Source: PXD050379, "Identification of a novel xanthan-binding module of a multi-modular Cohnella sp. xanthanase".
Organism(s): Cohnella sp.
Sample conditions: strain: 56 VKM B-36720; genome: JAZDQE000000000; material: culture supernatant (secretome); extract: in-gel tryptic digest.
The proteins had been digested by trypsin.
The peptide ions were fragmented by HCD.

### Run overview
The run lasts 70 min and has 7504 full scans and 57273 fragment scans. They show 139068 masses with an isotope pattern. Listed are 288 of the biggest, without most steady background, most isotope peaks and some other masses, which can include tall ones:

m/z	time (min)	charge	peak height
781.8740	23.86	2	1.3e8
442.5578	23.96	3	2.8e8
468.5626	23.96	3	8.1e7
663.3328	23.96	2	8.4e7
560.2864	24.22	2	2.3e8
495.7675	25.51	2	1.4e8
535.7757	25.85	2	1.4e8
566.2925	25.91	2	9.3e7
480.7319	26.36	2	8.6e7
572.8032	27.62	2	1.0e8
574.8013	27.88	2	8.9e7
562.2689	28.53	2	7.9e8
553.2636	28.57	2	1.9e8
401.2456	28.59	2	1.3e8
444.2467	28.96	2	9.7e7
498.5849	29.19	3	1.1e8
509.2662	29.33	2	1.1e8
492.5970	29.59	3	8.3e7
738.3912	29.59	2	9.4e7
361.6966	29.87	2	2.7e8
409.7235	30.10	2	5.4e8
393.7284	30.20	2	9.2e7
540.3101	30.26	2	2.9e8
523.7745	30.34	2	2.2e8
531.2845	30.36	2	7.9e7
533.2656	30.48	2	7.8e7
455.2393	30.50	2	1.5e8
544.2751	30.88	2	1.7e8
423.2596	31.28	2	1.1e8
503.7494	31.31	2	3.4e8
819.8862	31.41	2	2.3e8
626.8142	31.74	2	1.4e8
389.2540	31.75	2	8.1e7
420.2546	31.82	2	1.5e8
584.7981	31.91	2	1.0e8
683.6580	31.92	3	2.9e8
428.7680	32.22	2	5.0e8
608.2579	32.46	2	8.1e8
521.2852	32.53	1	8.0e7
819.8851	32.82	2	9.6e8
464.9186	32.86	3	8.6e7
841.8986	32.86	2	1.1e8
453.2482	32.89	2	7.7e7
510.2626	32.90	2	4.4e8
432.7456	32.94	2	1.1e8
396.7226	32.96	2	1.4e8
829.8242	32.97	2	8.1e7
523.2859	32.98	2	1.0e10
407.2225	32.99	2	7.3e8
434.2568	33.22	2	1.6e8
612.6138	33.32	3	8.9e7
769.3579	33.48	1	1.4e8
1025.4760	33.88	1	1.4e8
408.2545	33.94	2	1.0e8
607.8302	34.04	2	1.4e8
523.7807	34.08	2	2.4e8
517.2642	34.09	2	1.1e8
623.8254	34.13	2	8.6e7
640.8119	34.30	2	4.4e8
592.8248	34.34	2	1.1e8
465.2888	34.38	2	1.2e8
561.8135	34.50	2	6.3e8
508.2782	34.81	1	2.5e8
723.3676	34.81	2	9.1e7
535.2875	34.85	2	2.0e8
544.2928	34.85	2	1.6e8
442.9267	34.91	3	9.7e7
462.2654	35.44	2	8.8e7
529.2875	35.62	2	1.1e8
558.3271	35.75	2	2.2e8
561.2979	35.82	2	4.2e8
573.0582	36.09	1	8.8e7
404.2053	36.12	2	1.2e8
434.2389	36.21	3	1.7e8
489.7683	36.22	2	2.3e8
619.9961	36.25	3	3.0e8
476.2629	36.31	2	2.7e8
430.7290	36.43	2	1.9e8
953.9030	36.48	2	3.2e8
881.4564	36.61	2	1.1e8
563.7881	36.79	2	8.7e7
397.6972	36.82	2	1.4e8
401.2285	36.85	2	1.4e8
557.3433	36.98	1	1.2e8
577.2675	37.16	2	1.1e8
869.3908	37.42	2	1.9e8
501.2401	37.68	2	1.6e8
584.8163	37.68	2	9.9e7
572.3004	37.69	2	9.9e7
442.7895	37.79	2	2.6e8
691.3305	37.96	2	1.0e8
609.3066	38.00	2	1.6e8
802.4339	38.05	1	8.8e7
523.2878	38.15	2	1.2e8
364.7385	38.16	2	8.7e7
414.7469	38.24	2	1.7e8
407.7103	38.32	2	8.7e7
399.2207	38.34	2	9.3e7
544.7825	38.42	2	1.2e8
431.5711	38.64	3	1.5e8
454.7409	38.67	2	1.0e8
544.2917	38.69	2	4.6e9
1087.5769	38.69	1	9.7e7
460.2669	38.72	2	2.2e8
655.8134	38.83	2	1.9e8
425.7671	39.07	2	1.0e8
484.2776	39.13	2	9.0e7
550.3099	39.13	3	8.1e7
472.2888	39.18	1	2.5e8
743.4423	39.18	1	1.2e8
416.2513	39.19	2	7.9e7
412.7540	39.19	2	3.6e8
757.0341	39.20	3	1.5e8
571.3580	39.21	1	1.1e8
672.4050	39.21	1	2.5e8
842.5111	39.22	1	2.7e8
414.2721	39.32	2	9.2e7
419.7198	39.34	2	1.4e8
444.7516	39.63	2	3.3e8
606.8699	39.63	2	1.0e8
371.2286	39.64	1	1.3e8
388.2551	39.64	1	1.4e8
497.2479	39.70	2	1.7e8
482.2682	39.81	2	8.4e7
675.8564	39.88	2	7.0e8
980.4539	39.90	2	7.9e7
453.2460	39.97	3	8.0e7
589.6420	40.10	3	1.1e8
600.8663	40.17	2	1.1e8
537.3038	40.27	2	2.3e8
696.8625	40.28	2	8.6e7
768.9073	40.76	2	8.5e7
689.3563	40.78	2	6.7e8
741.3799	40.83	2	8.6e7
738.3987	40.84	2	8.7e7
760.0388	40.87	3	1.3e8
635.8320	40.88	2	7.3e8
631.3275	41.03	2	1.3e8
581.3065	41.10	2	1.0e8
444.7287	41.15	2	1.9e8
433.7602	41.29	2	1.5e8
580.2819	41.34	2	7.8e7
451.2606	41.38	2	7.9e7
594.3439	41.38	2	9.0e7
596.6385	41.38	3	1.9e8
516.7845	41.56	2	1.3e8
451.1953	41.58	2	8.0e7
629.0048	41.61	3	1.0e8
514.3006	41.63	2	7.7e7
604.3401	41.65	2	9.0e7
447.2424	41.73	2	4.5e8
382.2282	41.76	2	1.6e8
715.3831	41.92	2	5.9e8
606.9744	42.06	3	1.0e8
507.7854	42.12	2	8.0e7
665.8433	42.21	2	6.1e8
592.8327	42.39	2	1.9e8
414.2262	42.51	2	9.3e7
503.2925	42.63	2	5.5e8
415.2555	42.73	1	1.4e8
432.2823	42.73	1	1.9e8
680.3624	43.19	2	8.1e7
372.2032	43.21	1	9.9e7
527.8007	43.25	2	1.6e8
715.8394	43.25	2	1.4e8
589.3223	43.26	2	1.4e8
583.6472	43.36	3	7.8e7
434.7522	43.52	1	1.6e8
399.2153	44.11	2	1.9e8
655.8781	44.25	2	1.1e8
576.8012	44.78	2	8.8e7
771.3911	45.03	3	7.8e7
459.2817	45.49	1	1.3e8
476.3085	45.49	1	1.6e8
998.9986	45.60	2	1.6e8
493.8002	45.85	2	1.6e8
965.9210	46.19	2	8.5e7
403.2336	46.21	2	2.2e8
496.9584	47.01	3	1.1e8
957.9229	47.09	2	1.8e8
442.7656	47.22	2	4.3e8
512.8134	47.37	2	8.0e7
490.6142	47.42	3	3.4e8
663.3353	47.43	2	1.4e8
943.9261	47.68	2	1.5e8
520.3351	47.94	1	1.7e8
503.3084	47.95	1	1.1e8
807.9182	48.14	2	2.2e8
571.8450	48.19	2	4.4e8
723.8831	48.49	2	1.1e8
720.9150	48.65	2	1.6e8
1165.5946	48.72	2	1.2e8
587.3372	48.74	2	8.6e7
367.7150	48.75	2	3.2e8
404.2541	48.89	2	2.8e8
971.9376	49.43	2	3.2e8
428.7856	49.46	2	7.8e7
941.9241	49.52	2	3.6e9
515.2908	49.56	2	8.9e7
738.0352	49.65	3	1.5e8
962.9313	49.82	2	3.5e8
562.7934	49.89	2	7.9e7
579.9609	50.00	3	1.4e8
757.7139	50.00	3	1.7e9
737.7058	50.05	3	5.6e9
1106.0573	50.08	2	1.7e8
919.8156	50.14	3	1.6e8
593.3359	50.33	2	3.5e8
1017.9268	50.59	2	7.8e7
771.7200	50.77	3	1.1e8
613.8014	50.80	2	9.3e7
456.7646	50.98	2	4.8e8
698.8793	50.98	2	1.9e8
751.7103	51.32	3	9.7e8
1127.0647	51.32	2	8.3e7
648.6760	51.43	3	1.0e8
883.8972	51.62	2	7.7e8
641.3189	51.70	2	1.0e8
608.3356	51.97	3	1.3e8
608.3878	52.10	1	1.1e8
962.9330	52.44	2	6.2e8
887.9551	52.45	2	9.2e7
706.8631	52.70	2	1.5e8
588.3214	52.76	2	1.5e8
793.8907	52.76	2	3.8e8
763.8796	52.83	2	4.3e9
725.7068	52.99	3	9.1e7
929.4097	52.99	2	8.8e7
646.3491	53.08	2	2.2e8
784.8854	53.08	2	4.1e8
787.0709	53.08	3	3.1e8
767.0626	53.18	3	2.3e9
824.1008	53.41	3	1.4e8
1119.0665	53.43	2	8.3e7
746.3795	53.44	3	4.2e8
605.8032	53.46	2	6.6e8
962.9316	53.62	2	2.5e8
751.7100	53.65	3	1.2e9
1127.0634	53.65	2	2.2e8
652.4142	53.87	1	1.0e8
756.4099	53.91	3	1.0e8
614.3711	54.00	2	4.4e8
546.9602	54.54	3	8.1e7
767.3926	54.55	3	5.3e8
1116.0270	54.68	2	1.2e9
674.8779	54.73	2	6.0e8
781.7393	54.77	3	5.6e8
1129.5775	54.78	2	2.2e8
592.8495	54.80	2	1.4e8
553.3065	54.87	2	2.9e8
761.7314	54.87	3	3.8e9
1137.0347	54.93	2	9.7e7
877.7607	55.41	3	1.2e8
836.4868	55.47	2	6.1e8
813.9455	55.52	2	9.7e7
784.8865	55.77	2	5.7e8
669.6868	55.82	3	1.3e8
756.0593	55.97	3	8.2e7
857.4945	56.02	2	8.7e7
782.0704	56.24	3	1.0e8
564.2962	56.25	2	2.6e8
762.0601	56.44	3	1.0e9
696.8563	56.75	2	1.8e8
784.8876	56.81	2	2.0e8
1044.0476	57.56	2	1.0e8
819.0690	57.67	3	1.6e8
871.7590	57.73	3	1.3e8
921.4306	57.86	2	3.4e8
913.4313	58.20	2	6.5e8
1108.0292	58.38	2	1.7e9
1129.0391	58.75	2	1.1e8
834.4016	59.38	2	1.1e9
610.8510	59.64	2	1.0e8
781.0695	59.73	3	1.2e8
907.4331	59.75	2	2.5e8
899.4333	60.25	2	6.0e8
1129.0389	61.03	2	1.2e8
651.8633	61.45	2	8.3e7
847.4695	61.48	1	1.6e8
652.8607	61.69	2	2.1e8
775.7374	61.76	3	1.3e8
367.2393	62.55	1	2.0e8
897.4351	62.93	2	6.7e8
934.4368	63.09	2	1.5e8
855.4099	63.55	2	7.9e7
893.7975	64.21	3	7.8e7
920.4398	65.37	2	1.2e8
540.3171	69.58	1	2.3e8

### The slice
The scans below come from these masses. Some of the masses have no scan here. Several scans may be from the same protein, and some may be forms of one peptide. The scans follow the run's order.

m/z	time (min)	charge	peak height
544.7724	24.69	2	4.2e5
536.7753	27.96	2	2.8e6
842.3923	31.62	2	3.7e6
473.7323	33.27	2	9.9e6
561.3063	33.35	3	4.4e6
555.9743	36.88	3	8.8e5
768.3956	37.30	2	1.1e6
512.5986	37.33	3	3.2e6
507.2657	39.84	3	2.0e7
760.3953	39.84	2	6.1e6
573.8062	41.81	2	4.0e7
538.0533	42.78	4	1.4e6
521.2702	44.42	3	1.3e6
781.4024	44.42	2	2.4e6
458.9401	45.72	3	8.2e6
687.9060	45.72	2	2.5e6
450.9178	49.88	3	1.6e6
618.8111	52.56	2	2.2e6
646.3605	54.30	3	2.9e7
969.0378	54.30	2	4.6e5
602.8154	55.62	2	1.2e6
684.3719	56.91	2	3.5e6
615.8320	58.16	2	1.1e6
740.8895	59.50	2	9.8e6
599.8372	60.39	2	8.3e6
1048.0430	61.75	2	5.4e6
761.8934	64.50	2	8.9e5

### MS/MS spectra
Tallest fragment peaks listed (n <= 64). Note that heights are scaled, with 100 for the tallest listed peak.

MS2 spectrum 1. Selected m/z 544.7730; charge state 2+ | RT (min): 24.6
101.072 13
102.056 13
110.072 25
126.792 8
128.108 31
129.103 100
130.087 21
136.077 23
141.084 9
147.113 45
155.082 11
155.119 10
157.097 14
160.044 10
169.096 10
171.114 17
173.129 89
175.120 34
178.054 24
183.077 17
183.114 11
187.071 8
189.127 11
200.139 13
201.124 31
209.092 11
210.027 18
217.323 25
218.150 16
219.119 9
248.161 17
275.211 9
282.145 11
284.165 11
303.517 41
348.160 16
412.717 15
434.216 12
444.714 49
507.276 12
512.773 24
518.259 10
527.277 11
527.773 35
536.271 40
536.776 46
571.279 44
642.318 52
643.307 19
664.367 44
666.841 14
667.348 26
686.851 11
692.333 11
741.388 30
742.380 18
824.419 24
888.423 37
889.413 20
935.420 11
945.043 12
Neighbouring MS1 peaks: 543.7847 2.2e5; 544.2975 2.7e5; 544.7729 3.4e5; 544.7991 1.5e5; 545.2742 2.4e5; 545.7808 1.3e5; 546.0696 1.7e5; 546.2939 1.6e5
Candidate: TVM(ox)VAHQMR
Confidence: 99%
Peak annotations: y1 (175.120); y3 (434.216); y4 (571.279); y5 (642.318); y6 (741.388); y7 (888.423); y7++ (444.714); b2 (201.124); b3 (348.160); y7-CH4SO (824.419); y7-CH4SO++ (412.717); b2-H2O (183.114); a2 (173.129); prec-CH4SO++ (512.773); Imm-Q (101.072); Imm-H (110.072)

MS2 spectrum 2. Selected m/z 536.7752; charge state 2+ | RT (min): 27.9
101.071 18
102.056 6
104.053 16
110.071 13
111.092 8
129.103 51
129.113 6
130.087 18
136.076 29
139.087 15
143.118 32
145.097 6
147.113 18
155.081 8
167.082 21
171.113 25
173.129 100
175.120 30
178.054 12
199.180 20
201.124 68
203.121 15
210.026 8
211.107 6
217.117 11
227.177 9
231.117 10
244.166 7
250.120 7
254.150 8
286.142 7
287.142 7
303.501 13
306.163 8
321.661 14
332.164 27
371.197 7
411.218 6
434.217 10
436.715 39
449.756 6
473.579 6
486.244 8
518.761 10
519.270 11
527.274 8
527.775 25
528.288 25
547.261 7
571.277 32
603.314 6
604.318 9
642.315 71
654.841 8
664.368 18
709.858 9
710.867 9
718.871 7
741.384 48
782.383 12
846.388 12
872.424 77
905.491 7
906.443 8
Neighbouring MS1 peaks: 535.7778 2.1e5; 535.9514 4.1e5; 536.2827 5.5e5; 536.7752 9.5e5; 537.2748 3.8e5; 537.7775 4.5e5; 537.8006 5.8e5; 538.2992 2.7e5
Compared with scan 1, this peptide measures about 16.00 Da lighter. Shared peaks include that scan's b2, y1, y3, y4, y5 and y6. Moved by the same mass, divided by the ion's charge: that scan's b3 to 332.164, y7 to 872.424, y7++ to 436.715.
Candidate: TVMVAHQMR
Confidence: 99%
Peak annotations: y1 (175.120); y2 (306.163); y3 (434.217); y4 (571.277); y4++ (286.142); y5 (642.315); y5++ (321.661); y6 (741.384); y6++ (371.197); y7 (872.424); y7++ (436.715); b2 (201.124); b3 (332.164); a2 (173.129); VA-CO internal (143.118); VA internal (171.113); VM-CO internal (203.121); VM internal (231.117); Imm-Q (101.071); Imm-M (104.053); Imm-H (110.071); Imm-R (129.113)

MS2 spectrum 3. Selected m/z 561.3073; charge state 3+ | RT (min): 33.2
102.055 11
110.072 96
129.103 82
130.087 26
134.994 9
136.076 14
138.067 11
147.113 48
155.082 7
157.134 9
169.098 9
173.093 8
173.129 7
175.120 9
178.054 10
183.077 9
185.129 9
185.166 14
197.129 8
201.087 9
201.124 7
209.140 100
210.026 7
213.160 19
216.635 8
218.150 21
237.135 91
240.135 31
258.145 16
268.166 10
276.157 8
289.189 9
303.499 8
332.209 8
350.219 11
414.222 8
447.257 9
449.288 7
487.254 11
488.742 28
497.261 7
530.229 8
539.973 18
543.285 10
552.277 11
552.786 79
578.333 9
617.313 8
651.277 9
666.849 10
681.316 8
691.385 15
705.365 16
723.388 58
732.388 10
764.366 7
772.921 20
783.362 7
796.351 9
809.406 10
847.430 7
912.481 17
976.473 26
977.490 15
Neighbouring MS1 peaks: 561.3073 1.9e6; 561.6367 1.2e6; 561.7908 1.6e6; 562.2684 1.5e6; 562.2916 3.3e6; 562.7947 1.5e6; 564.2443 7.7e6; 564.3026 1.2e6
Candidate: HVLVEKPM(ox)GLDSAAAK
Confidence: 99%
Peak annotations: y1 (147.113); y2 (218.150); y3 (289.189); y5 (447.257); y8 (732.388); y10 (976.473); y10++ (488.742); y11++ (552.786); y12++ (617.313); y13++ (666.849); y14++ (723.388); y15++ (772.921); b2 (237.135); b3 (350.219); b4 (449.288); b5 (578.333); y1-H2O (129.103); y1-NH3 (130.087); y2-NH3 (201.124); y10-CH4SO (912.481); y14-CH4SO++ (691.385); b3-H2O (332.209); a2 (209.140); prec-CH4SO+++ (539.973); VL-CO internal (185.166); VL internal (213.160); EK-H2O internal (240.135); EK internal (258.145); PM(ox)GLD internal (530.229); Imm-E (102.055); Imm-H (110.072)

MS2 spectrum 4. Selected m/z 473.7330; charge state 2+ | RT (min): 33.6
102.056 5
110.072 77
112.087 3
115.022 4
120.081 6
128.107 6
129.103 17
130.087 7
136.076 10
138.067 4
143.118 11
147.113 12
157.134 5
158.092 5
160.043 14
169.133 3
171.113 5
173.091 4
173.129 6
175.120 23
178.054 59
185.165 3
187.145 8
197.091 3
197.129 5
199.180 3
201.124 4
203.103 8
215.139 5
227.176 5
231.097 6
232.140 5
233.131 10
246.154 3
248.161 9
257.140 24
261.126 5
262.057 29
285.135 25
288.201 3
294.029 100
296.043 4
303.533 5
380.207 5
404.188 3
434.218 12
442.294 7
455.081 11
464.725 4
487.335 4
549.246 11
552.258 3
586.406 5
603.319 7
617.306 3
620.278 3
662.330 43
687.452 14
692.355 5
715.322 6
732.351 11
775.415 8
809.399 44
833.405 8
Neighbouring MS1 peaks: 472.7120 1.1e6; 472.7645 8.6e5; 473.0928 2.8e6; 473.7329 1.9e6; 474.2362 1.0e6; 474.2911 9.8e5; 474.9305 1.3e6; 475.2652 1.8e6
Candidate: HFLDC(cam)VR
Confidence: 99%
Peak annotations: y1 (175.120); y3 (434.218); y4 (549.246); y5 (662.330); y6 (809.399); b2 (285.135); y1-NH3 (158.092); b3-H2O (380.207); a2 (257.140); prec-H2O++ (464.725); Imm-H (110.072); Imm-R-NH3 (112.087); Imm-F (120.081)

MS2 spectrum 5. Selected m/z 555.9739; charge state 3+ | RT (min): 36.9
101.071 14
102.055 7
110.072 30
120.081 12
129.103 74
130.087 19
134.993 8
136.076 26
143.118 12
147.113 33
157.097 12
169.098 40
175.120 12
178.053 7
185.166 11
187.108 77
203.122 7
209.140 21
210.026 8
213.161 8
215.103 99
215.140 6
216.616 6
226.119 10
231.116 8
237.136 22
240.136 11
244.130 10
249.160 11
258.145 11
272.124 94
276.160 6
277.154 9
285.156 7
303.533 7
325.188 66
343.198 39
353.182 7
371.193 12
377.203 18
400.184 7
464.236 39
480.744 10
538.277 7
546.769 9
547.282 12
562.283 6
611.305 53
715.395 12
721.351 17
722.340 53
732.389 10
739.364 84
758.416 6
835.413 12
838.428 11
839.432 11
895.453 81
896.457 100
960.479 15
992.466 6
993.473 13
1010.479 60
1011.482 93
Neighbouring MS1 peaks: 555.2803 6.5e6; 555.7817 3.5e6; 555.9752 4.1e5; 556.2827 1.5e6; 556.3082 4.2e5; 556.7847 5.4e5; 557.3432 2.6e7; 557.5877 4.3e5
Relative to scan 3, this peptide measures about 16.00 Da lighter. The peaks in common include that scan's b2, y1 and y8. Moved by the same mass, divided by the ion's charge: that scan's y10 to 960.479, y10++ to 480.744, y14++ to 715.395.
Candidate: HVLVEKPMGLDSAAAK
Confidence: 90%
Peak annotations: y1 (147.113); y6 (562.283); y8 (732.389); y10 (960.479); y10++ (480.744); y14++ (715.395); b2 (237.136); y1-H2O (129.103); y1-NH3 (130.087); y4-NH3 (343.198); a2 (209.140); Imm-E (102.055); Imm-H (110.072)

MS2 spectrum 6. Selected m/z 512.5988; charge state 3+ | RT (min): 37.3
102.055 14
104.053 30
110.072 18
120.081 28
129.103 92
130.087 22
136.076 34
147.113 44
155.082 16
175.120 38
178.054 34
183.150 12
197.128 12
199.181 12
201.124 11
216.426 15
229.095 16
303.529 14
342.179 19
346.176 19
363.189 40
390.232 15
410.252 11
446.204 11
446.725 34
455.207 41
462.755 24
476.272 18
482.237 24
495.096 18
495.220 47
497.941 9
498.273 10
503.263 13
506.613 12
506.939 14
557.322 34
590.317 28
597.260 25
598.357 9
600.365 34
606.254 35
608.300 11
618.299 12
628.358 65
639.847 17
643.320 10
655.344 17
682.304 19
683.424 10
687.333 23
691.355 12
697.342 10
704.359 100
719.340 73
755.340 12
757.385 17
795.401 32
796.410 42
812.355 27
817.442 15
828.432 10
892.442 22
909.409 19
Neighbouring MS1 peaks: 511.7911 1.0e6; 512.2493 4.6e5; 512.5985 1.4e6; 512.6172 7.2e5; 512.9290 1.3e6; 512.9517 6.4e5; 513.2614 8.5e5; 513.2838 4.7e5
Candidate: M(ox)NKTDLINNISEK
Confidence: 99%
Peak annotations: y1 (147.113); y3 (363.189); y4 (476.272); y5 (590.317); y6 (704.359); y7 (817.442); b5 (606.254); b6 (719.340); y1-H2O (129.103); y1-NH3 (130.087); y6-NH3 (687.333); b6-CH4SO (655.344); INN internal (342.179); Imm-E (102.055); Imm-M (104.053)

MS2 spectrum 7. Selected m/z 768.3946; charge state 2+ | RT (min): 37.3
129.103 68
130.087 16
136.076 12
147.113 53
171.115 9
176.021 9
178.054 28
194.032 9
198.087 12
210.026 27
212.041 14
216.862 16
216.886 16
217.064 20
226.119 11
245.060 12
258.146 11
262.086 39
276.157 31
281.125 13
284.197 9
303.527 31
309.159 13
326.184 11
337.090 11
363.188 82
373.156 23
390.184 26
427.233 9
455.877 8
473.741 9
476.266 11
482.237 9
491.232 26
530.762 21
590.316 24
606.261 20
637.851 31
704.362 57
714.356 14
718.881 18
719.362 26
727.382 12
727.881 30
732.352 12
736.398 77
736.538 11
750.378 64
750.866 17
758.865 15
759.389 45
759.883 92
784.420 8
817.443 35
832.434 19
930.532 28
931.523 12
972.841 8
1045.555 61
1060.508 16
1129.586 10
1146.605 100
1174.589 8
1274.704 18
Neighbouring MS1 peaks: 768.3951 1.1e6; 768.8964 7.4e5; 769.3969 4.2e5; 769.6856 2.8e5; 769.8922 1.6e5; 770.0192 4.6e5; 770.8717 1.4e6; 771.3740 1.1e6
The same neutral mass as scan 6, at another charge and at about the same time. The peaks in common include scan 6's b5, y1, y3, y4, y5, y6 and y7.
Candidate: M(ox)NKTDLINNISEK
Confidence: 99%
Peak annotations: y1 (147.113); y2 (276.157); y3 (363.188); y4 (476.266); y5 (590.316); y6 (704.362); y7 (817.443); y8 (930.532); y9 (1045.555); y10 (1146.605); y11 (1274.704); y11++ (637.851); b2 (262.086); b3 (390.184); b4 (491.232); b5 (606.261); b7 (832.434); b8++ (473.741); b9 (1060.508); b9++ (530.762); y1-H2O (129.103); y1-NH3 (130.087); y2-H2O (258.146); y10-NH3 (1129.586); b2-CH4SO (198.087); b2-NH3 (245.060); b3-CH4SO (326.184); b3-NH3 (373.156); b4-CH4SO (427.233); prec-CH4SO++ (736.398); prec-H2O++ (759.389); prec-NH3++ (759.883)

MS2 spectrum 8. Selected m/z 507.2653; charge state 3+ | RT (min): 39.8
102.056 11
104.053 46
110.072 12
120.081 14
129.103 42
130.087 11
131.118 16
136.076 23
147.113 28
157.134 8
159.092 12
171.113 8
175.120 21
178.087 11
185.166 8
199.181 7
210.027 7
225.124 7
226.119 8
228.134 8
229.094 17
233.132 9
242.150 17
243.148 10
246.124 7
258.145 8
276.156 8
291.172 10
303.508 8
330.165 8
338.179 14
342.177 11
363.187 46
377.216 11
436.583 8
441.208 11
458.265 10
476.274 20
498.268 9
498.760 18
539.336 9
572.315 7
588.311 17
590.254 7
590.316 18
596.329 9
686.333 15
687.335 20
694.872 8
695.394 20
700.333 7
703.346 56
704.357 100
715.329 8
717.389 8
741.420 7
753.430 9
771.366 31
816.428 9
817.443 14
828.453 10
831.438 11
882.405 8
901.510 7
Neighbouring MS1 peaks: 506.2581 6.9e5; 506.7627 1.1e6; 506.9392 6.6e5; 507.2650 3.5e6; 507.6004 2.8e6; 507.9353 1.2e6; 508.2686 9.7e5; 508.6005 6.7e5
Against scan 6, this peptide measures about 16.00 Da lighter. Recurring here: scan 6's y1, y3, y4, y5, y6 and y7. Moved by the same mass: scan 6's b5 to 590.254, b6 to 703.346.
Candidate: MNKTDLINNISEK
Confidence: 99%
Peak annotations: y1 (147.113); y2 (276.156); y3 (363.187); y4 (476.274); y5 (590.316); y6 (704.357); y7 (817.443); y12++ (694.872); b5 (590.254); b6 (703.346); b7 (816.428); b12++ (687.335); y1-H2O (129.103); y1-NH3 (130.087); y2-H2O (258.145); y4-H2O (458.265); IN internal (228.134); NN internal (229.094); NK internal (243.148); TDL internal (330.165); INN internal (342.177); Imm-E (102.056); Imm-M (104.053)

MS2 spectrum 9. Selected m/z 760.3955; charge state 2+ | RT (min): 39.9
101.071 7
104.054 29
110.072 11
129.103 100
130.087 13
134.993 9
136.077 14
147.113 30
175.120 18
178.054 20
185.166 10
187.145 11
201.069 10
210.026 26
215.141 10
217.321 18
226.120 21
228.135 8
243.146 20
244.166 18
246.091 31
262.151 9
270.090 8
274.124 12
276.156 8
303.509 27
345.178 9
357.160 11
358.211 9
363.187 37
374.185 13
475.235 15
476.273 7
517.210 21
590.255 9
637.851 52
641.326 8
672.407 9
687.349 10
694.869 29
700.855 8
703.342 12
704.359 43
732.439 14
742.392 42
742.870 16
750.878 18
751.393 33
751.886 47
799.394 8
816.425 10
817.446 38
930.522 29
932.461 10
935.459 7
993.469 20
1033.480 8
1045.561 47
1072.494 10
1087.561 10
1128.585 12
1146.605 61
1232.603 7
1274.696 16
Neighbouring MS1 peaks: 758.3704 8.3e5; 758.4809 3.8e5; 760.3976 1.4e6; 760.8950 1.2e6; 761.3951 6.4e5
The same neutral mass as scan 8, in a different charge state and at about the same time. Recurring here: scan 8's b12++, y1, y2, y3, y4, y6, y7 and y12++.
Candidate: MNKTDLINNISEK
Confidence: 99%
Peak annotations: y1 (147.113); y2 (276.156); y3 (363.187); y4 (476.273); y6 (704.359); y7 (817.446); y8 (930.522); y9 (1045.561); y10 (1146.605); y11 (1274.696); y11++ (637.851); y12++ (694.869); b2 (246.091); b3 (374.185); b4 (475.235); b5 (590.255); b6 (703.342); b7 (816.425); b12++ (687.349); y1-H2O (129.103); y1-NH3 (130.087); y3-H2O (345.178); y10-H2O (1128.585); b3-NH3 (357.160); b7-NH3 (799.394); prec-H2O++ (751.393); prec-NH3++ (751.886); IN internal (228.135); NK internal (243.146); Imm-M (104.054)

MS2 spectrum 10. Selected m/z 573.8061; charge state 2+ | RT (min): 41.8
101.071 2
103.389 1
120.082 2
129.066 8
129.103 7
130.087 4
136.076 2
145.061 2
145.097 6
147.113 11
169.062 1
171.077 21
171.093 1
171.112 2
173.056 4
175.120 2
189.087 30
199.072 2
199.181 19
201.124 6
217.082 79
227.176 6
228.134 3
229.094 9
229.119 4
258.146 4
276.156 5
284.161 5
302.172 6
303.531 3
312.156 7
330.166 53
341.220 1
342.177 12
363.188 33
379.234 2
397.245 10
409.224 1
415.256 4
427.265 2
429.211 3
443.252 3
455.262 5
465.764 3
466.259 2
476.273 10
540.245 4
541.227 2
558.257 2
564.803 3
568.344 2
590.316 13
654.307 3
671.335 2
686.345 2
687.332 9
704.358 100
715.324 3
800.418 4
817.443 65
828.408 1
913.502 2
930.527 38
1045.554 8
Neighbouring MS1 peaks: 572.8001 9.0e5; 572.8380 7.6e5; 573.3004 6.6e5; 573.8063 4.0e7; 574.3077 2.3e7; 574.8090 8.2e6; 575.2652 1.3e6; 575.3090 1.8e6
Against scan 8, this peptide measures about 373.18 Da lighter. The peaks in common include scan 8's y1, y2, y3, y4, y5, y6 and y7. Moved by the same mass: that scan's b5 to 217.082 (b2 here), b6 to 330.166 (b3 here), b7 to 443.252 (b4 here).
Candidate: TDLINNISEK
Confidence: 99%
Peak annotations: y1 (147.113); y2 (276.156); y3 (363.188); y4 (476.273); y5 (590.316); y6 (704.358); y7 (817.443); y7++ (409.224); y8 (930.527); y8++ (465.764); y9 (1045.554); b2 (217.082); b3 (330.166); b4 (443.252); b6 (671.335); y1-H2O (129.103); y1-NH3 (130.087); y2-H2O (258.146); y6-H2O (686.345); y6-NH3 (687.332); y7-NH3 (800.418); y8-NH3 (913.502); b2-H2O (199.072); b3-H2O (312.156); b6-NH3 (654.307); a2 (189.087); a3 (302.172); a4 (415.256); prec-H2O++ (564.803); LI-CO internal (199.181); IS internal (201.124); LI internal (227.176); IN internal (228.134); NN internal (229.094); DL internal (229.119); LIN internal (341.220); INN internal (342.177); NNIS internal (429.211); LINN internal (455.262)

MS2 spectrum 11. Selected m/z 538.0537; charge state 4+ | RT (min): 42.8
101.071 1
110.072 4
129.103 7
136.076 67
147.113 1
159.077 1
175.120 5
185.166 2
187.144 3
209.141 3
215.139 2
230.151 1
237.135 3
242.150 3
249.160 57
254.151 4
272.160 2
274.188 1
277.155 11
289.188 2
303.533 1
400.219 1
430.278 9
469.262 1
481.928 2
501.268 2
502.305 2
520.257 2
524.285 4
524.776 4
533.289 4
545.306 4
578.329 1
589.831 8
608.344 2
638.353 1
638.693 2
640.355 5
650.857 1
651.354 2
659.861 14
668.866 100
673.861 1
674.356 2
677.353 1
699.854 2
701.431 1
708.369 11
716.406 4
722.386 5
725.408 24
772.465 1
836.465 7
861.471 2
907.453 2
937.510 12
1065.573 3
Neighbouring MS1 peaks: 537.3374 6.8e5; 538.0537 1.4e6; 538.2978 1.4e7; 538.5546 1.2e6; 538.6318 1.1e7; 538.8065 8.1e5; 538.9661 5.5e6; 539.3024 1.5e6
Compared with scan 3, this peptide measures about 467.29 Da heavier. Shared peaks include that scan's b2 and b5. Moved by the same mass, divided by the ion's charge: scan 3's y10++ to 722.386 (y14++ here).
Candidate: HVLVEKPMGLDSAAAKDIVR
Confidence: 90%
Peak annotations: y1 (175.120); y2 (274.188); y4 (502.305); y6 (701.431); y7 (772.465); y12++ (608.344); y13++ (673.861); y14++ (722.386); y14+++ (481.928); y18+++ (638.353); b2 (237.135); b5 (578.329); a2 (209.141); Imm-H (110.072); y18+++ M+1 (638.693)

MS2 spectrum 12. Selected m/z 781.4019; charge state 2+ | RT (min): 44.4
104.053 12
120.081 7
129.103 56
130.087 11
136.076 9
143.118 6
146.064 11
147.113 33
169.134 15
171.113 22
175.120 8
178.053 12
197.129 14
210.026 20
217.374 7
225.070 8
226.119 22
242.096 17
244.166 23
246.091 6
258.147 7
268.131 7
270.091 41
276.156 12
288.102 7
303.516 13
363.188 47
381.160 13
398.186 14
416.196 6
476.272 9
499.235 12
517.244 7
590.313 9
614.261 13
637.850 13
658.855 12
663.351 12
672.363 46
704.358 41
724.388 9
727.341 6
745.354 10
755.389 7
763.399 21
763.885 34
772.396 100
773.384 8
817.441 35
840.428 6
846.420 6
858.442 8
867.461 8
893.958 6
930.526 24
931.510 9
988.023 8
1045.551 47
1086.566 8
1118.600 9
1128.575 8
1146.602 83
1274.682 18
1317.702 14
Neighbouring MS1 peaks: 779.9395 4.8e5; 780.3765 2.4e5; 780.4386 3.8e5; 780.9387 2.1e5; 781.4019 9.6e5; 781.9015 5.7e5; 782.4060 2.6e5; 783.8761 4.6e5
Against scan 9, this peptide measures about 42.01 Da heavier. Shared peaks include that scan's y3, y4, y6, y7, y8, y9, y10 and y11++. Shifted by that mass: scan 9's b2 to 288.102, b3 to 416.196, b4 to 517.244, b6 to 745.354, b7 to 858.442.
Candidate: (ac)-MNKTDLINNISEK
Confidence: 98%
Peak annotations: y1 (147.113); y2 (276.156); y3 (363.188); y4 (476.272); y5 (590.313); y6 (704.358); y7 (817.441); y8 (930.526); y9 (1045.551); y10 (1146.602); y11++ (637.850); b2 (288.102); b3 (416.196); b4 (517.244); b6 (745.354); b7 (858.442); y1-H2O (129.103); y1-NH3 (130.087); y2-H2O (258.147); b2-H2O (270.091); b3-H2O (398.186); b4-H2O (499.235); b5-H2O (614.261); b6-H2O (727.341); b7-H2O (840.428); a1 (146.064); prec-H2O++ (772.396); Imm-M (104.053)

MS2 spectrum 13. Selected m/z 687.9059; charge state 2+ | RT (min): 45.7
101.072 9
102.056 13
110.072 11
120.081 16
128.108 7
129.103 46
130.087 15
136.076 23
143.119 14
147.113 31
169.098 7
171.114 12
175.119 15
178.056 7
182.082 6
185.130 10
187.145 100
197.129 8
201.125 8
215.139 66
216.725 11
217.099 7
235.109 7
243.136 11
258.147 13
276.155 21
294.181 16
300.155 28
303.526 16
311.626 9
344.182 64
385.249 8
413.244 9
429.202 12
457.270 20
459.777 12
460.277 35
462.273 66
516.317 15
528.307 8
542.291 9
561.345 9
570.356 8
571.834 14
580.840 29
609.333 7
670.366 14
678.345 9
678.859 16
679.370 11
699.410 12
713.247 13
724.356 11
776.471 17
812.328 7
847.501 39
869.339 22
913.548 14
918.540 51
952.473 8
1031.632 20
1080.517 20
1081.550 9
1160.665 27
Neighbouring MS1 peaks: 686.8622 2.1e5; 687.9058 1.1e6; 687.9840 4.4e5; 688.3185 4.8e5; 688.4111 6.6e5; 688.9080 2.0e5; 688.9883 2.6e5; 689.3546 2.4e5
Candidate: TIEIAASKVPAFK
Confidence: 99%
Peak annotations: y1 (147.113); y2 (294.181); y4 (462.273); y5 (561.345); y7 (776.471); y8 (847.501); y9 (918.540); y9++ (459.777); y10 (1031.632); y10++ (516.317); y11 (1160.665); y11++ (580.840); b2 (215.139); b3 (344.182); b4 (457.270); b5 (528.307); b9 (913.548); y1-H2O (129.103); y1-NH3 (130.087); y11-H2O++ (571.834); b2-H2O (197.129); a2 (187.145); PA internal (169.098); IA internal (185.130); IE internal (243.136); Imm-E (102.056); Imm-F (120.081)

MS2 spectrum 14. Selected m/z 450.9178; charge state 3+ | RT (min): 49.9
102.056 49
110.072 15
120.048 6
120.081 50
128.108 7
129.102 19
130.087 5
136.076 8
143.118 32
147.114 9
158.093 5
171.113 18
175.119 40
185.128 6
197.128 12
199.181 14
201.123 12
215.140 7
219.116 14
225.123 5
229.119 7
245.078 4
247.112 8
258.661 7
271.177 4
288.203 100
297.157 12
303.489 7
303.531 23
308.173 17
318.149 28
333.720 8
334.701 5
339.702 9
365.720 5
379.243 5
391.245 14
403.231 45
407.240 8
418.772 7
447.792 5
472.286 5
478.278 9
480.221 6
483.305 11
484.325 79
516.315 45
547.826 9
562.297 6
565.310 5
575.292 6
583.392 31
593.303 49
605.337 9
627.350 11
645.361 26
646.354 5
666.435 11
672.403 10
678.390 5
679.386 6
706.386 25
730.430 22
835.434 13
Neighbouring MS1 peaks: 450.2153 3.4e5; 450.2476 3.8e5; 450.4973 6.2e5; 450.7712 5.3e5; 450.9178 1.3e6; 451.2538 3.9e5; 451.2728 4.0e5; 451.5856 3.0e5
Candidate: LGHVADLELDLR
Confidence: 99%
Peak annotations: y1 (175.119); y2 (288.203); y3 (403.231); y4 (516.315); y4++ (258.661); y5 (645.361); b2 (171.113); b3 (308.173); b4 (407.240); b5 (478.278); b6 (593.303); b6++ (297.157); b7 (706.386); b8 (835.434); y1-NH3 (158.093); y2-NH3 (271.177); y5-H2O (627.350); b6-H2O (575.292); a2 (143.118); a4 (379.243); a6 (565.310); a7 (678.390); DL-CO internal (201.123); DL internal (229.119); Imm-E (102.056); Imm-H (110.072)

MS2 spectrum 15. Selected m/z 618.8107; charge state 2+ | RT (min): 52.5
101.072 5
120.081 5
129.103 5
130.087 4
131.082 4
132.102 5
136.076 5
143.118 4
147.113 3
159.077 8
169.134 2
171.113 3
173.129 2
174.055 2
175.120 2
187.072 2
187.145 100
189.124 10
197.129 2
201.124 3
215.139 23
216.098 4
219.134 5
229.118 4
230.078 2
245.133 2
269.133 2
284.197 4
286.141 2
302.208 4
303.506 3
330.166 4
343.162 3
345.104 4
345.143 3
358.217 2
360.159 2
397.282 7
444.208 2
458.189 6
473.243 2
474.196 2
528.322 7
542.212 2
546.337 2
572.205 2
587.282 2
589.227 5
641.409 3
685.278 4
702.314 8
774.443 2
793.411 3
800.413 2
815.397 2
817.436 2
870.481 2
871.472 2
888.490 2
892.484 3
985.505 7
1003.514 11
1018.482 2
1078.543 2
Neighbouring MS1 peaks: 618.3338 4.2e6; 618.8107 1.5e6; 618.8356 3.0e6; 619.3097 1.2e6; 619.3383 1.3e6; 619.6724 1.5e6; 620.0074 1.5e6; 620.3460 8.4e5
Candidate: TGGEVKLDW(diox)SL
Confidence: 90%
Peak annotations: y1 (132.102); y2 (219.134); y6 (793.411); y7 (892.484); y9 (1078.543); b2 (159.077); b3 (216.098); b4 (345.143); b5 (444.208); b8 (800.413); b9 (1018.482); y2-H2O (201.124); y8-H2O (1003.514); a2 (131.082)

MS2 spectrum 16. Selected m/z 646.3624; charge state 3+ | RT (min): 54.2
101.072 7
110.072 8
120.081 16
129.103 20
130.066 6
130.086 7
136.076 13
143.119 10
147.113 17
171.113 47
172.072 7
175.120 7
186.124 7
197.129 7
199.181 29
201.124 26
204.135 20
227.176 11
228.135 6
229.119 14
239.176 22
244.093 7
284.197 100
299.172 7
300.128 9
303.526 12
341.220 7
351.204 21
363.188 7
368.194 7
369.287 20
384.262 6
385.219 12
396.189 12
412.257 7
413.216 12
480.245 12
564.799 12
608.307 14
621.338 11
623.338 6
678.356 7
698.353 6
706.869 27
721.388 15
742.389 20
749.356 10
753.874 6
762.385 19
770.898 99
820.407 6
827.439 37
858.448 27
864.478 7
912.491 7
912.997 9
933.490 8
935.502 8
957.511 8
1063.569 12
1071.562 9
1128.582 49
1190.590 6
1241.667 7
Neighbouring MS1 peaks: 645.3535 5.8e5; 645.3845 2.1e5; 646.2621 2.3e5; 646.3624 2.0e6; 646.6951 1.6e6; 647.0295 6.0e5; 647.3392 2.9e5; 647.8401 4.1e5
Candidate: IGLIGAGNIGNVHLQEFGK
Confidence: 99%
Peak annotations: y1 (147.113); y2 (204.135); y3 (351.204); y4 (480.245); y5 (608.307); y6 (721.388); y7 (858.448); y8 (957.511); y9 (1071.562); y10 (1128.582); y10++ (564.799); y11 (1241.667); y11++ (621.338); y12++ (678.356); y13++ (706.869); y14++ (742.389); y15++ (770.898); y16++ (827.439); y18++ (912.491); b2 (171.113); b3 (284.197); y1-H2O (129.103); y1-NH3 (130.086); y2-H2O (186.124); y13-NH3++ (698.353); y15-NH3++ (762.385); a2 (143.119); GN internal (172.072); LI-CO internal (199.181); LI internal (227.176); NI internal (228.135); IGAG internal (299.172); GLIG internal (341.220); Imm-Q (101.072); Imm-H (110.072); Imm-F (120.081); y18++ M+1 (912.997)

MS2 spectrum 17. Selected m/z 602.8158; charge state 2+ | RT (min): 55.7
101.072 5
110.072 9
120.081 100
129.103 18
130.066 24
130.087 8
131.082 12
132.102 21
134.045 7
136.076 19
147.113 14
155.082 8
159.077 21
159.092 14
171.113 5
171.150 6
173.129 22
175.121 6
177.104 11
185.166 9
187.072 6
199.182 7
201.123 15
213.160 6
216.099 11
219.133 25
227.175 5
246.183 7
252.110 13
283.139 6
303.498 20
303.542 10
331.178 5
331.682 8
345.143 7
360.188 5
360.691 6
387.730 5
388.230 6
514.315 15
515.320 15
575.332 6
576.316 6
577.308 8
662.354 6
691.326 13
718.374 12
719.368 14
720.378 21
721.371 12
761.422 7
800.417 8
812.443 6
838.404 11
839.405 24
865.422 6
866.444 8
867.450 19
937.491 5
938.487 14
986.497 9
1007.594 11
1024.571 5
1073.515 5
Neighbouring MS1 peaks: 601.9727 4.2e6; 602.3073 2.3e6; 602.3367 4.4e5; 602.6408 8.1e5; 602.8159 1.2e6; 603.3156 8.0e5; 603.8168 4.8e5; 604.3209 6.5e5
Against scan 15, the neutral mass is about 31.99 Da lighter. Shared peaks include that scan's b2, b3, b4, b8, y1 and y2. Moved by the same mass: scan 15's b9 to 986.497, y6 to 761.422.
Candidate: TGGEVKLDWSL
Confidence: 99%
Peak annotations: y1 (132.102); y2 (219.133); y6 (761.422); b2 (159.077); b3 (216.099); b4 (345.143); b8 (800.417); b9 (986.497); y2-H2O (201.123); a2 (131.082); Imm-W (159.092)

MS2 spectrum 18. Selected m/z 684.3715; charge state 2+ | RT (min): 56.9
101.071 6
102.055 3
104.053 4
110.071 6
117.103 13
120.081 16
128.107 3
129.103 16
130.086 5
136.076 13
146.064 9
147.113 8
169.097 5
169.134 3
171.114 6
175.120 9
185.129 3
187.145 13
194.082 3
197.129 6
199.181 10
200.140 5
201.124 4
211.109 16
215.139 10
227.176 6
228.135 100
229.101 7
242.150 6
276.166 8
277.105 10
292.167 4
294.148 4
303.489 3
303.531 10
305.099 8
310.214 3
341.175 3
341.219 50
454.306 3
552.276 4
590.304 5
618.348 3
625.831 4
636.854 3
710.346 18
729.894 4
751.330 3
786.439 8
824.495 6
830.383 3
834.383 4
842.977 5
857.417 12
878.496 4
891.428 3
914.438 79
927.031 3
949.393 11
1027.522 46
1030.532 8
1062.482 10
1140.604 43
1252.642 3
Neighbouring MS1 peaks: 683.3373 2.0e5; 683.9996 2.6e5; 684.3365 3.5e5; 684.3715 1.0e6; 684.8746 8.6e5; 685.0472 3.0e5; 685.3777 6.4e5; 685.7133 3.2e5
Candidate: VQLIGFGTFETR
Confidence: 99%
Peak annotations: y1 (175.120); y2 (276.166); y4 (552.276); y6 (710.346); y7 (857.417); y8 (914.438); y9 (1027.522); y10 (1140.604); b2 (228.135); b3 (341.219); b4 (454.306); y11-H2O++ (625.831); b2-NH3 (211.109); a2 (200.140); IG internal (171.114); LI-CO internal (199.181); LI internal (227.176); QL internal (242.150); Imm-Q (101.071); Imm-E (102.055); Imm-F (120.081)

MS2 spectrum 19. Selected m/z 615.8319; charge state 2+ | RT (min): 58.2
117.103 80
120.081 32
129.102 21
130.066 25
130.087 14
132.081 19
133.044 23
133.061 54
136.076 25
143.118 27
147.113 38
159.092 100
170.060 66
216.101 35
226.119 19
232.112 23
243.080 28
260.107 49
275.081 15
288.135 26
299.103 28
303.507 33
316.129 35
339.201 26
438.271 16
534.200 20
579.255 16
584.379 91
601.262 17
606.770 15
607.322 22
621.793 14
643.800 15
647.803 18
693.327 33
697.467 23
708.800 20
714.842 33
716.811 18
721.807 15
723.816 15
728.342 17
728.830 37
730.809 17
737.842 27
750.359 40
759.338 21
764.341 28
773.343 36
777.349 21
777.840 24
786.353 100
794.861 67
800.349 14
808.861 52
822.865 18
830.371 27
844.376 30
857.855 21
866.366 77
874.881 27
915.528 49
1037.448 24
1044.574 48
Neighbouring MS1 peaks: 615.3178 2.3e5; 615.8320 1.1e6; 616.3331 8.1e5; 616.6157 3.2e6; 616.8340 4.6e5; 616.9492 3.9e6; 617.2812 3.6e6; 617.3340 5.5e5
Candidate: WEW(diox)LPQLVK
Confidence: 90%
Peak annotations: y1 (147.113); y5 (584.379); y6 (697.467); y7 (915.528); y8 (1044.574); b2 (316.129); b3 (534.200); y1-H2O (129.102); y1-NH3 (130.087); a2 (288.135); prec-NH3++ (607.322); LPQ internal (339.201); PQLV internal (438.271); Imm-W (159.092)

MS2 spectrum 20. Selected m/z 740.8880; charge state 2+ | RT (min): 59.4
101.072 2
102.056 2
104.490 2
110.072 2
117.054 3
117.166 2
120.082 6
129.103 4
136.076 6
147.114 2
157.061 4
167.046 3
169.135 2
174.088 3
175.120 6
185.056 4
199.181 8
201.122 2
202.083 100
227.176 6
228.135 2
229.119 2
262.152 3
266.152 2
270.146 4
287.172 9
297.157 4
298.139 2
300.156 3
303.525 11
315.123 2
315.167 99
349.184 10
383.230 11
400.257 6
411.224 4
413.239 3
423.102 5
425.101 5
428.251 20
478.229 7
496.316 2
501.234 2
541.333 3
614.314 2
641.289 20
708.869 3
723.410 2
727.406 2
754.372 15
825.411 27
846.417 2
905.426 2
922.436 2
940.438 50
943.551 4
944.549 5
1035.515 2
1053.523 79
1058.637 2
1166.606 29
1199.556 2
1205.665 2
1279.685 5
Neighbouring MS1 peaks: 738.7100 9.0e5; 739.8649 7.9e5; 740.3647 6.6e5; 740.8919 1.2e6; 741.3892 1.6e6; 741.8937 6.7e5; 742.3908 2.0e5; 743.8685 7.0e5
Candidate: SNLIIDAIYESSR
Confidence: 99%
Peak annotations: y1 (175.120); y2 (262.152); y3 (349.184); y4 (478.229); y5 (641.289); y6 (754.372); y7 (825.411); y8 (940.438); y9 (1053.523); y10 (1166.606); y11 (1279.685); b2 (202.083); b3 (315.167); b4 (428.251); b5 (541.333); b7 (727.406); y8-H2O (922.436); y9-H2O (1035.515); b2-NH3 (185.056); b3-H2O (297.157); b3-NH3 (298.139); b4-NH3 (411.224); a2 (174.088); a3 (287.172); a4 (400.257); LI-CO internal (199.181); ID-CO internal (201.122); LI internal (227.176); NL internal (228.135); ID internal (229.119); IDA internal (300.156); IIDA internal (413.239); Imm-E (102.056); Imm-Y (136.076)

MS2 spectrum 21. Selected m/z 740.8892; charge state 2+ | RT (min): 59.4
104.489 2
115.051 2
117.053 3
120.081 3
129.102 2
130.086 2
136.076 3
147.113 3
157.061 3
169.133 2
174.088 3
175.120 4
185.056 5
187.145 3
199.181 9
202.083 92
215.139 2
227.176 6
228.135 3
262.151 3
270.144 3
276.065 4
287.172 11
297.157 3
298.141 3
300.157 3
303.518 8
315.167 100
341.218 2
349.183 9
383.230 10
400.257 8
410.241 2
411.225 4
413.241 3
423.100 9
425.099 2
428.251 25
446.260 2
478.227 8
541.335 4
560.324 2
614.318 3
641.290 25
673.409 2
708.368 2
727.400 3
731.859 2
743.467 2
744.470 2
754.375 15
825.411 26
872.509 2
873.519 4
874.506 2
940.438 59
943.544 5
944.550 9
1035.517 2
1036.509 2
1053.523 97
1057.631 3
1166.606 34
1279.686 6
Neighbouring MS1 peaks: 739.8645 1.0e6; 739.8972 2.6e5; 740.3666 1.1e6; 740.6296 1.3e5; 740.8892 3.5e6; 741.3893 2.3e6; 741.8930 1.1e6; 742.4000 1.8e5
The same precursor as scan 20 and at about the same time. Shared peaks include scan 20's y4, y5, y6, y7, y8, y9, y10 and y11.
Candidate: SNLIIDAIYESSR
Confidence: 99%
Peak annotations: y1 (175.120); y2 (262.151); y3 (349.183); y4 (478.227); y5 (641.290); y6 (754.375); y7 (825.411); y8 (940.438); y9 (1053.523); y10 (1166.606); y11 (1279.686); b2 (202.083); b3 (315.167); b4 (428.251); b5 (541.335); b7 (727.400); y9-H2O (1035.517); b2-NH3 (185.056); b3-H2O (297.157); b3-NH3 (298.141); b4-H2O (410.241); b4-NH3 (411.225); a2 (174.088); a3 (287.172); a4 (400.257); LI-CO internal (199.181); LI internal (227.176); NL internal (228.135); IDA internal (300.157); NLI internal (341.218); IIDA internal (413.241); Imm-Y (136.076)

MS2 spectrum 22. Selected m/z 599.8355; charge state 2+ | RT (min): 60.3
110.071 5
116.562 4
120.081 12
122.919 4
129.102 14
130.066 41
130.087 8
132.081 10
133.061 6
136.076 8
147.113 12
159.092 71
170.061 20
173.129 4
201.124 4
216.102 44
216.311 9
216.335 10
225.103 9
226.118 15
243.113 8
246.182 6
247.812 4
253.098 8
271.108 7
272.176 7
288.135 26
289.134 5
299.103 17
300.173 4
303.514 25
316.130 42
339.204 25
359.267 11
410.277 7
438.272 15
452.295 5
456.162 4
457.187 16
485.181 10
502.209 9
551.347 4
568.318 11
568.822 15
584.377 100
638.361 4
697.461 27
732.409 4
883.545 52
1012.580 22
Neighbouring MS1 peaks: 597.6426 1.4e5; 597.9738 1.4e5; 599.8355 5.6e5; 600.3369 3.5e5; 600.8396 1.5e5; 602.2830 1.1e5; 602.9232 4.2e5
Against scan 19, the neutral mass is about 31.99 Da lighter. The peaks in common include that scan's b2, y1, y5 and y6. Shifted by that mass: that scan's b3 to 502.209, y7 to 883.545, y8 to 1012.580.
Candidate: WEWLPQLVK
Confidence: 99%
Peak annotations: y1 (147.113); y2 (246.182); y3 (359.267); y5 (584.377); y6 (697.461); y7 (883.545); y8 (1012.580); b2 (316.130); b3 (502.209); y1-H2O (129.102); y1-NH3 (130.087); a2 (288.135); PQ internal (226.118); WL-CO internal (272.176); WL internal (300.173); LPQ internal (339.204); PQLV internal (438.272); Imm-W (159.092)

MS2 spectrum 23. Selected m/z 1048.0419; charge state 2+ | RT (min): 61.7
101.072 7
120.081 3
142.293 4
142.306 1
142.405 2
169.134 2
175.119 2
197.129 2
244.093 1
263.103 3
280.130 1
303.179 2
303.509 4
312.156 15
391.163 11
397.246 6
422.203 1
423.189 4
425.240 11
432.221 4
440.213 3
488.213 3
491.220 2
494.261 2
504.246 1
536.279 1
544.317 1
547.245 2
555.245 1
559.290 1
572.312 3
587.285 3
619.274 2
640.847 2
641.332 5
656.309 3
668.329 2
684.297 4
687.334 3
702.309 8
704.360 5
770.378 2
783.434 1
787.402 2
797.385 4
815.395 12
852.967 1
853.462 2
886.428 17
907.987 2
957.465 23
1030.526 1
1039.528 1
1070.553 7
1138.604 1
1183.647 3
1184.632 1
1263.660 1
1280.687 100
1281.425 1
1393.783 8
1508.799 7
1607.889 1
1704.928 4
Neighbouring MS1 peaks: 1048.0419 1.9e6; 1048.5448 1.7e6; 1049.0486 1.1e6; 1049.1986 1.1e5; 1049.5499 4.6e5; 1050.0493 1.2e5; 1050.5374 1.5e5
Candidate: FDQPVDIPLIAPIEDEGAR
Confidence: 99%
Peak annotations: y1 (175.119); y3 (303.179); y4 (432.221); y5 (547.245); y8 (886.428); y9 (957.465); y10 (1070.553); y11 (1183.647); y12 (1280.687); y12++ (640.847); y13 (1393.783); y14 (1508.799); y15 (1607.889); y16 (1704.928); y16++ (852.967); b2 (263.103); b3 (391.163); b4 (488.213); b5 (587.285); b6 (702.309); b7 (815.395); b10 (1138.604); y12-NH3 (1263.660); y17-H2O++ (907.987); b6-H2O (684.297); b7-H2O (797.385); a5 (559.290); a7 (787.402); prec-NH3++ (1039.528); PV-CO internal (169.134); PV internal (197.129); DQ internal (244.093); PVD internal (312.156); PVDI internal (425.240); DQPV internal (440.213); Imm-Q (101.072); Imm-F (120.081); y16++ M+1 (853.462)

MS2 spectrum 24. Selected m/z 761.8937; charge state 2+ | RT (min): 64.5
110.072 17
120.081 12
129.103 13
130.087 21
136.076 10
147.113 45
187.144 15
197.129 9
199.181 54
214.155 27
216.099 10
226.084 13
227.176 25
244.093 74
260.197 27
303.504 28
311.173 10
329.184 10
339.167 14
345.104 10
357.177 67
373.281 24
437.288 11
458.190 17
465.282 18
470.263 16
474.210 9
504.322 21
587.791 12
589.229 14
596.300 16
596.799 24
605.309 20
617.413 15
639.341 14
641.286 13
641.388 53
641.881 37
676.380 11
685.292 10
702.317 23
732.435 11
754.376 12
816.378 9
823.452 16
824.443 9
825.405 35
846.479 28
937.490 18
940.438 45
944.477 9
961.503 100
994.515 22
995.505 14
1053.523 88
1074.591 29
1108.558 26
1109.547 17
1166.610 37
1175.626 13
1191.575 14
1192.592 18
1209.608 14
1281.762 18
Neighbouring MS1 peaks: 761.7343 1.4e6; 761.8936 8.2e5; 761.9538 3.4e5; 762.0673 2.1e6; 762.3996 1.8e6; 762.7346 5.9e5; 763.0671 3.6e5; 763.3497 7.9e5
Compared with scan 21, the neutral mass is about 42.01 Da heavier. The peaks in common include scan 21's y5, y6, y7, y8, y9 and y10. Shifted by that mass: scan 21's b2 to 244.093, b3 to 357.177, b4 to 470.263.
Candidate: (ac)-SNLIIDAIYESSR
Confidence: 85%
Peak annotations: y5 (641.286); y6 (754.376); y7 (825.405); y8 (940.438); y9 (1053.523); y10 (1166.610); b2 (244.093); b3 (357.177); b4 (470.263); b2-H2O (226.084); b3-H2O (339.167); a2 (216.099); a3 (329.184); Imm-Y (136.076)

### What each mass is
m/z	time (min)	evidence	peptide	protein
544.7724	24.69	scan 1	TVM(ox)VAHQMR	Gfo/Idh/MocA family oxidoreductase (A0ABT6TN53)
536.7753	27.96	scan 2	TVMVAHQMR	Gfo/Idh/MocA family oxidoreductase (A0ABT6TN53)
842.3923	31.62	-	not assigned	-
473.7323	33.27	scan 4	HFLDC(cam)VR	a variant or close relative of Gfo/Idh/MocA family oxidoreductase (A0ABT6TN53)
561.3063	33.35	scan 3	HVLVEKPM(ox)GLDSAAAK	Gfo/Idh/MocA family oxidoreductase (A0ABT6TN53)
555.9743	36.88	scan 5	HVLVEKPMGLDSAAAK	Gfo/Idh/MocA family oxidoreductase (A0ABT6TN53)
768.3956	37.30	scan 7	M(ox)NKTDLINNISEK	HU family DNA-binding protein (A0ABT6TRA5)
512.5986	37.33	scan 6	M(ox)NKTDLINNISEK	HU family DNA-binding protein (A0ABT6TRA5)
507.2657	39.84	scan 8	MNKTDLINNISEK	HU family DNA-binding protein (A0ABT6TRA5)
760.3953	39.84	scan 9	MNKTDLINNISEK	HU family DNA-binding protein (A0ABT6TRA5)
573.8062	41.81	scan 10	TDLINNISEK	HU family DNA-binding protein (A0ABT6TRA5)
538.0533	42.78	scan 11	HVLVEKPMGLDSAAAKDIVR	Gfo/Idh/MocA family oxidoreductase (A0ABT6TN53)
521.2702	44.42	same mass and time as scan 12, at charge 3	(ac)-MNKTDLINNISEK	HU family DNA-binding protein (A0ABT6TRA5)
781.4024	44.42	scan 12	(ac)-MNKTDLINNISEK	HU family DNA-binding protein (A0ABT6TRA5)
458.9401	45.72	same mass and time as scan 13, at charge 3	TIEIAASKVPAFK	HU family DNA-binding protein (A0ABT6TRA5)
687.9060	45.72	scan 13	TIEIAASKVPAFK	HU family DNA-binding protein (A0ABT6TRA5)
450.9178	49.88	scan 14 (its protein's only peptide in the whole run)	LGHVADLELDLR	YlmC/YmxH family sporulation protein (A0ABT6TI89) (rests on one peptide)
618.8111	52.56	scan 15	TGGEVKLDW(diox)SL	Gfo/Idh/MocA family oxidoreductase (A0ABT6TN53)
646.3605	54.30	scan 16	IGLIGAGNIGNVHLQEFGK	Gfo/Idh/MocA family oxidoreductase (A0ABT6TN53)
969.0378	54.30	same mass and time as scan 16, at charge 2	IGLIGAGNIGNVHLQEFGK	Gfo/Idh/MocA family oxidoreductase (A0ABT6TN53)
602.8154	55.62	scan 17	TGGEVKLDWSL	Gfo/Idh/MocA family oxidoreductase (A0ABT6TN53)
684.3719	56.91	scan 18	VQLIGFGTFETR	HU family DNA-binding protein (A0ABT6TRA5)
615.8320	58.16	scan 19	WEW(diox)LPQLVK	Gfo/Idh/MocA family oxidoreductase (A0ABT6TN53)
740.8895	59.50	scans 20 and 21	SNLIIDAIYESSR	Gfo/Idh/MocA family oxidoreductase (A0ABT6TN53)
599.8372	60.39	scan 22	WEWLPQLVK	Gfo/Idh/MocA family oxidoreductase (A0ABT6TN53)
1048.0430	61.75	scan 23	FDQPVDIPLIAPIEDEGAR	Gfo/Idh/MocA family oxidoreductase (A0ABT6TN53)
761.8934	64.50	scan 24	(ac)-SNLIIDAIYESSR	Gfo/Idh/MocA family oxidoreductase (A0ABT6TN53)

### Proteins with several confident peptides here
- Scans 1, 2, 3, 4, 5, 11, 15, 16, 17, 19, 20, 21, 22, 23 and 24: 9 peptides of Gfo/Idh/MocA family oxidoreductase (KB449_25270, A0ABT6TN53, Cohnella hashimotonis) or of its close relatives.
- Scans 6, 7, 8, 9, 10, 12, 13 and 18: 4 peptides of HU family DNA-binding protein (KB449_30905, A0ABT6TRA5, Cohnella hashimotonis). These scans cover residues 1-13, 42-53 and 68-80 of its 90 residues.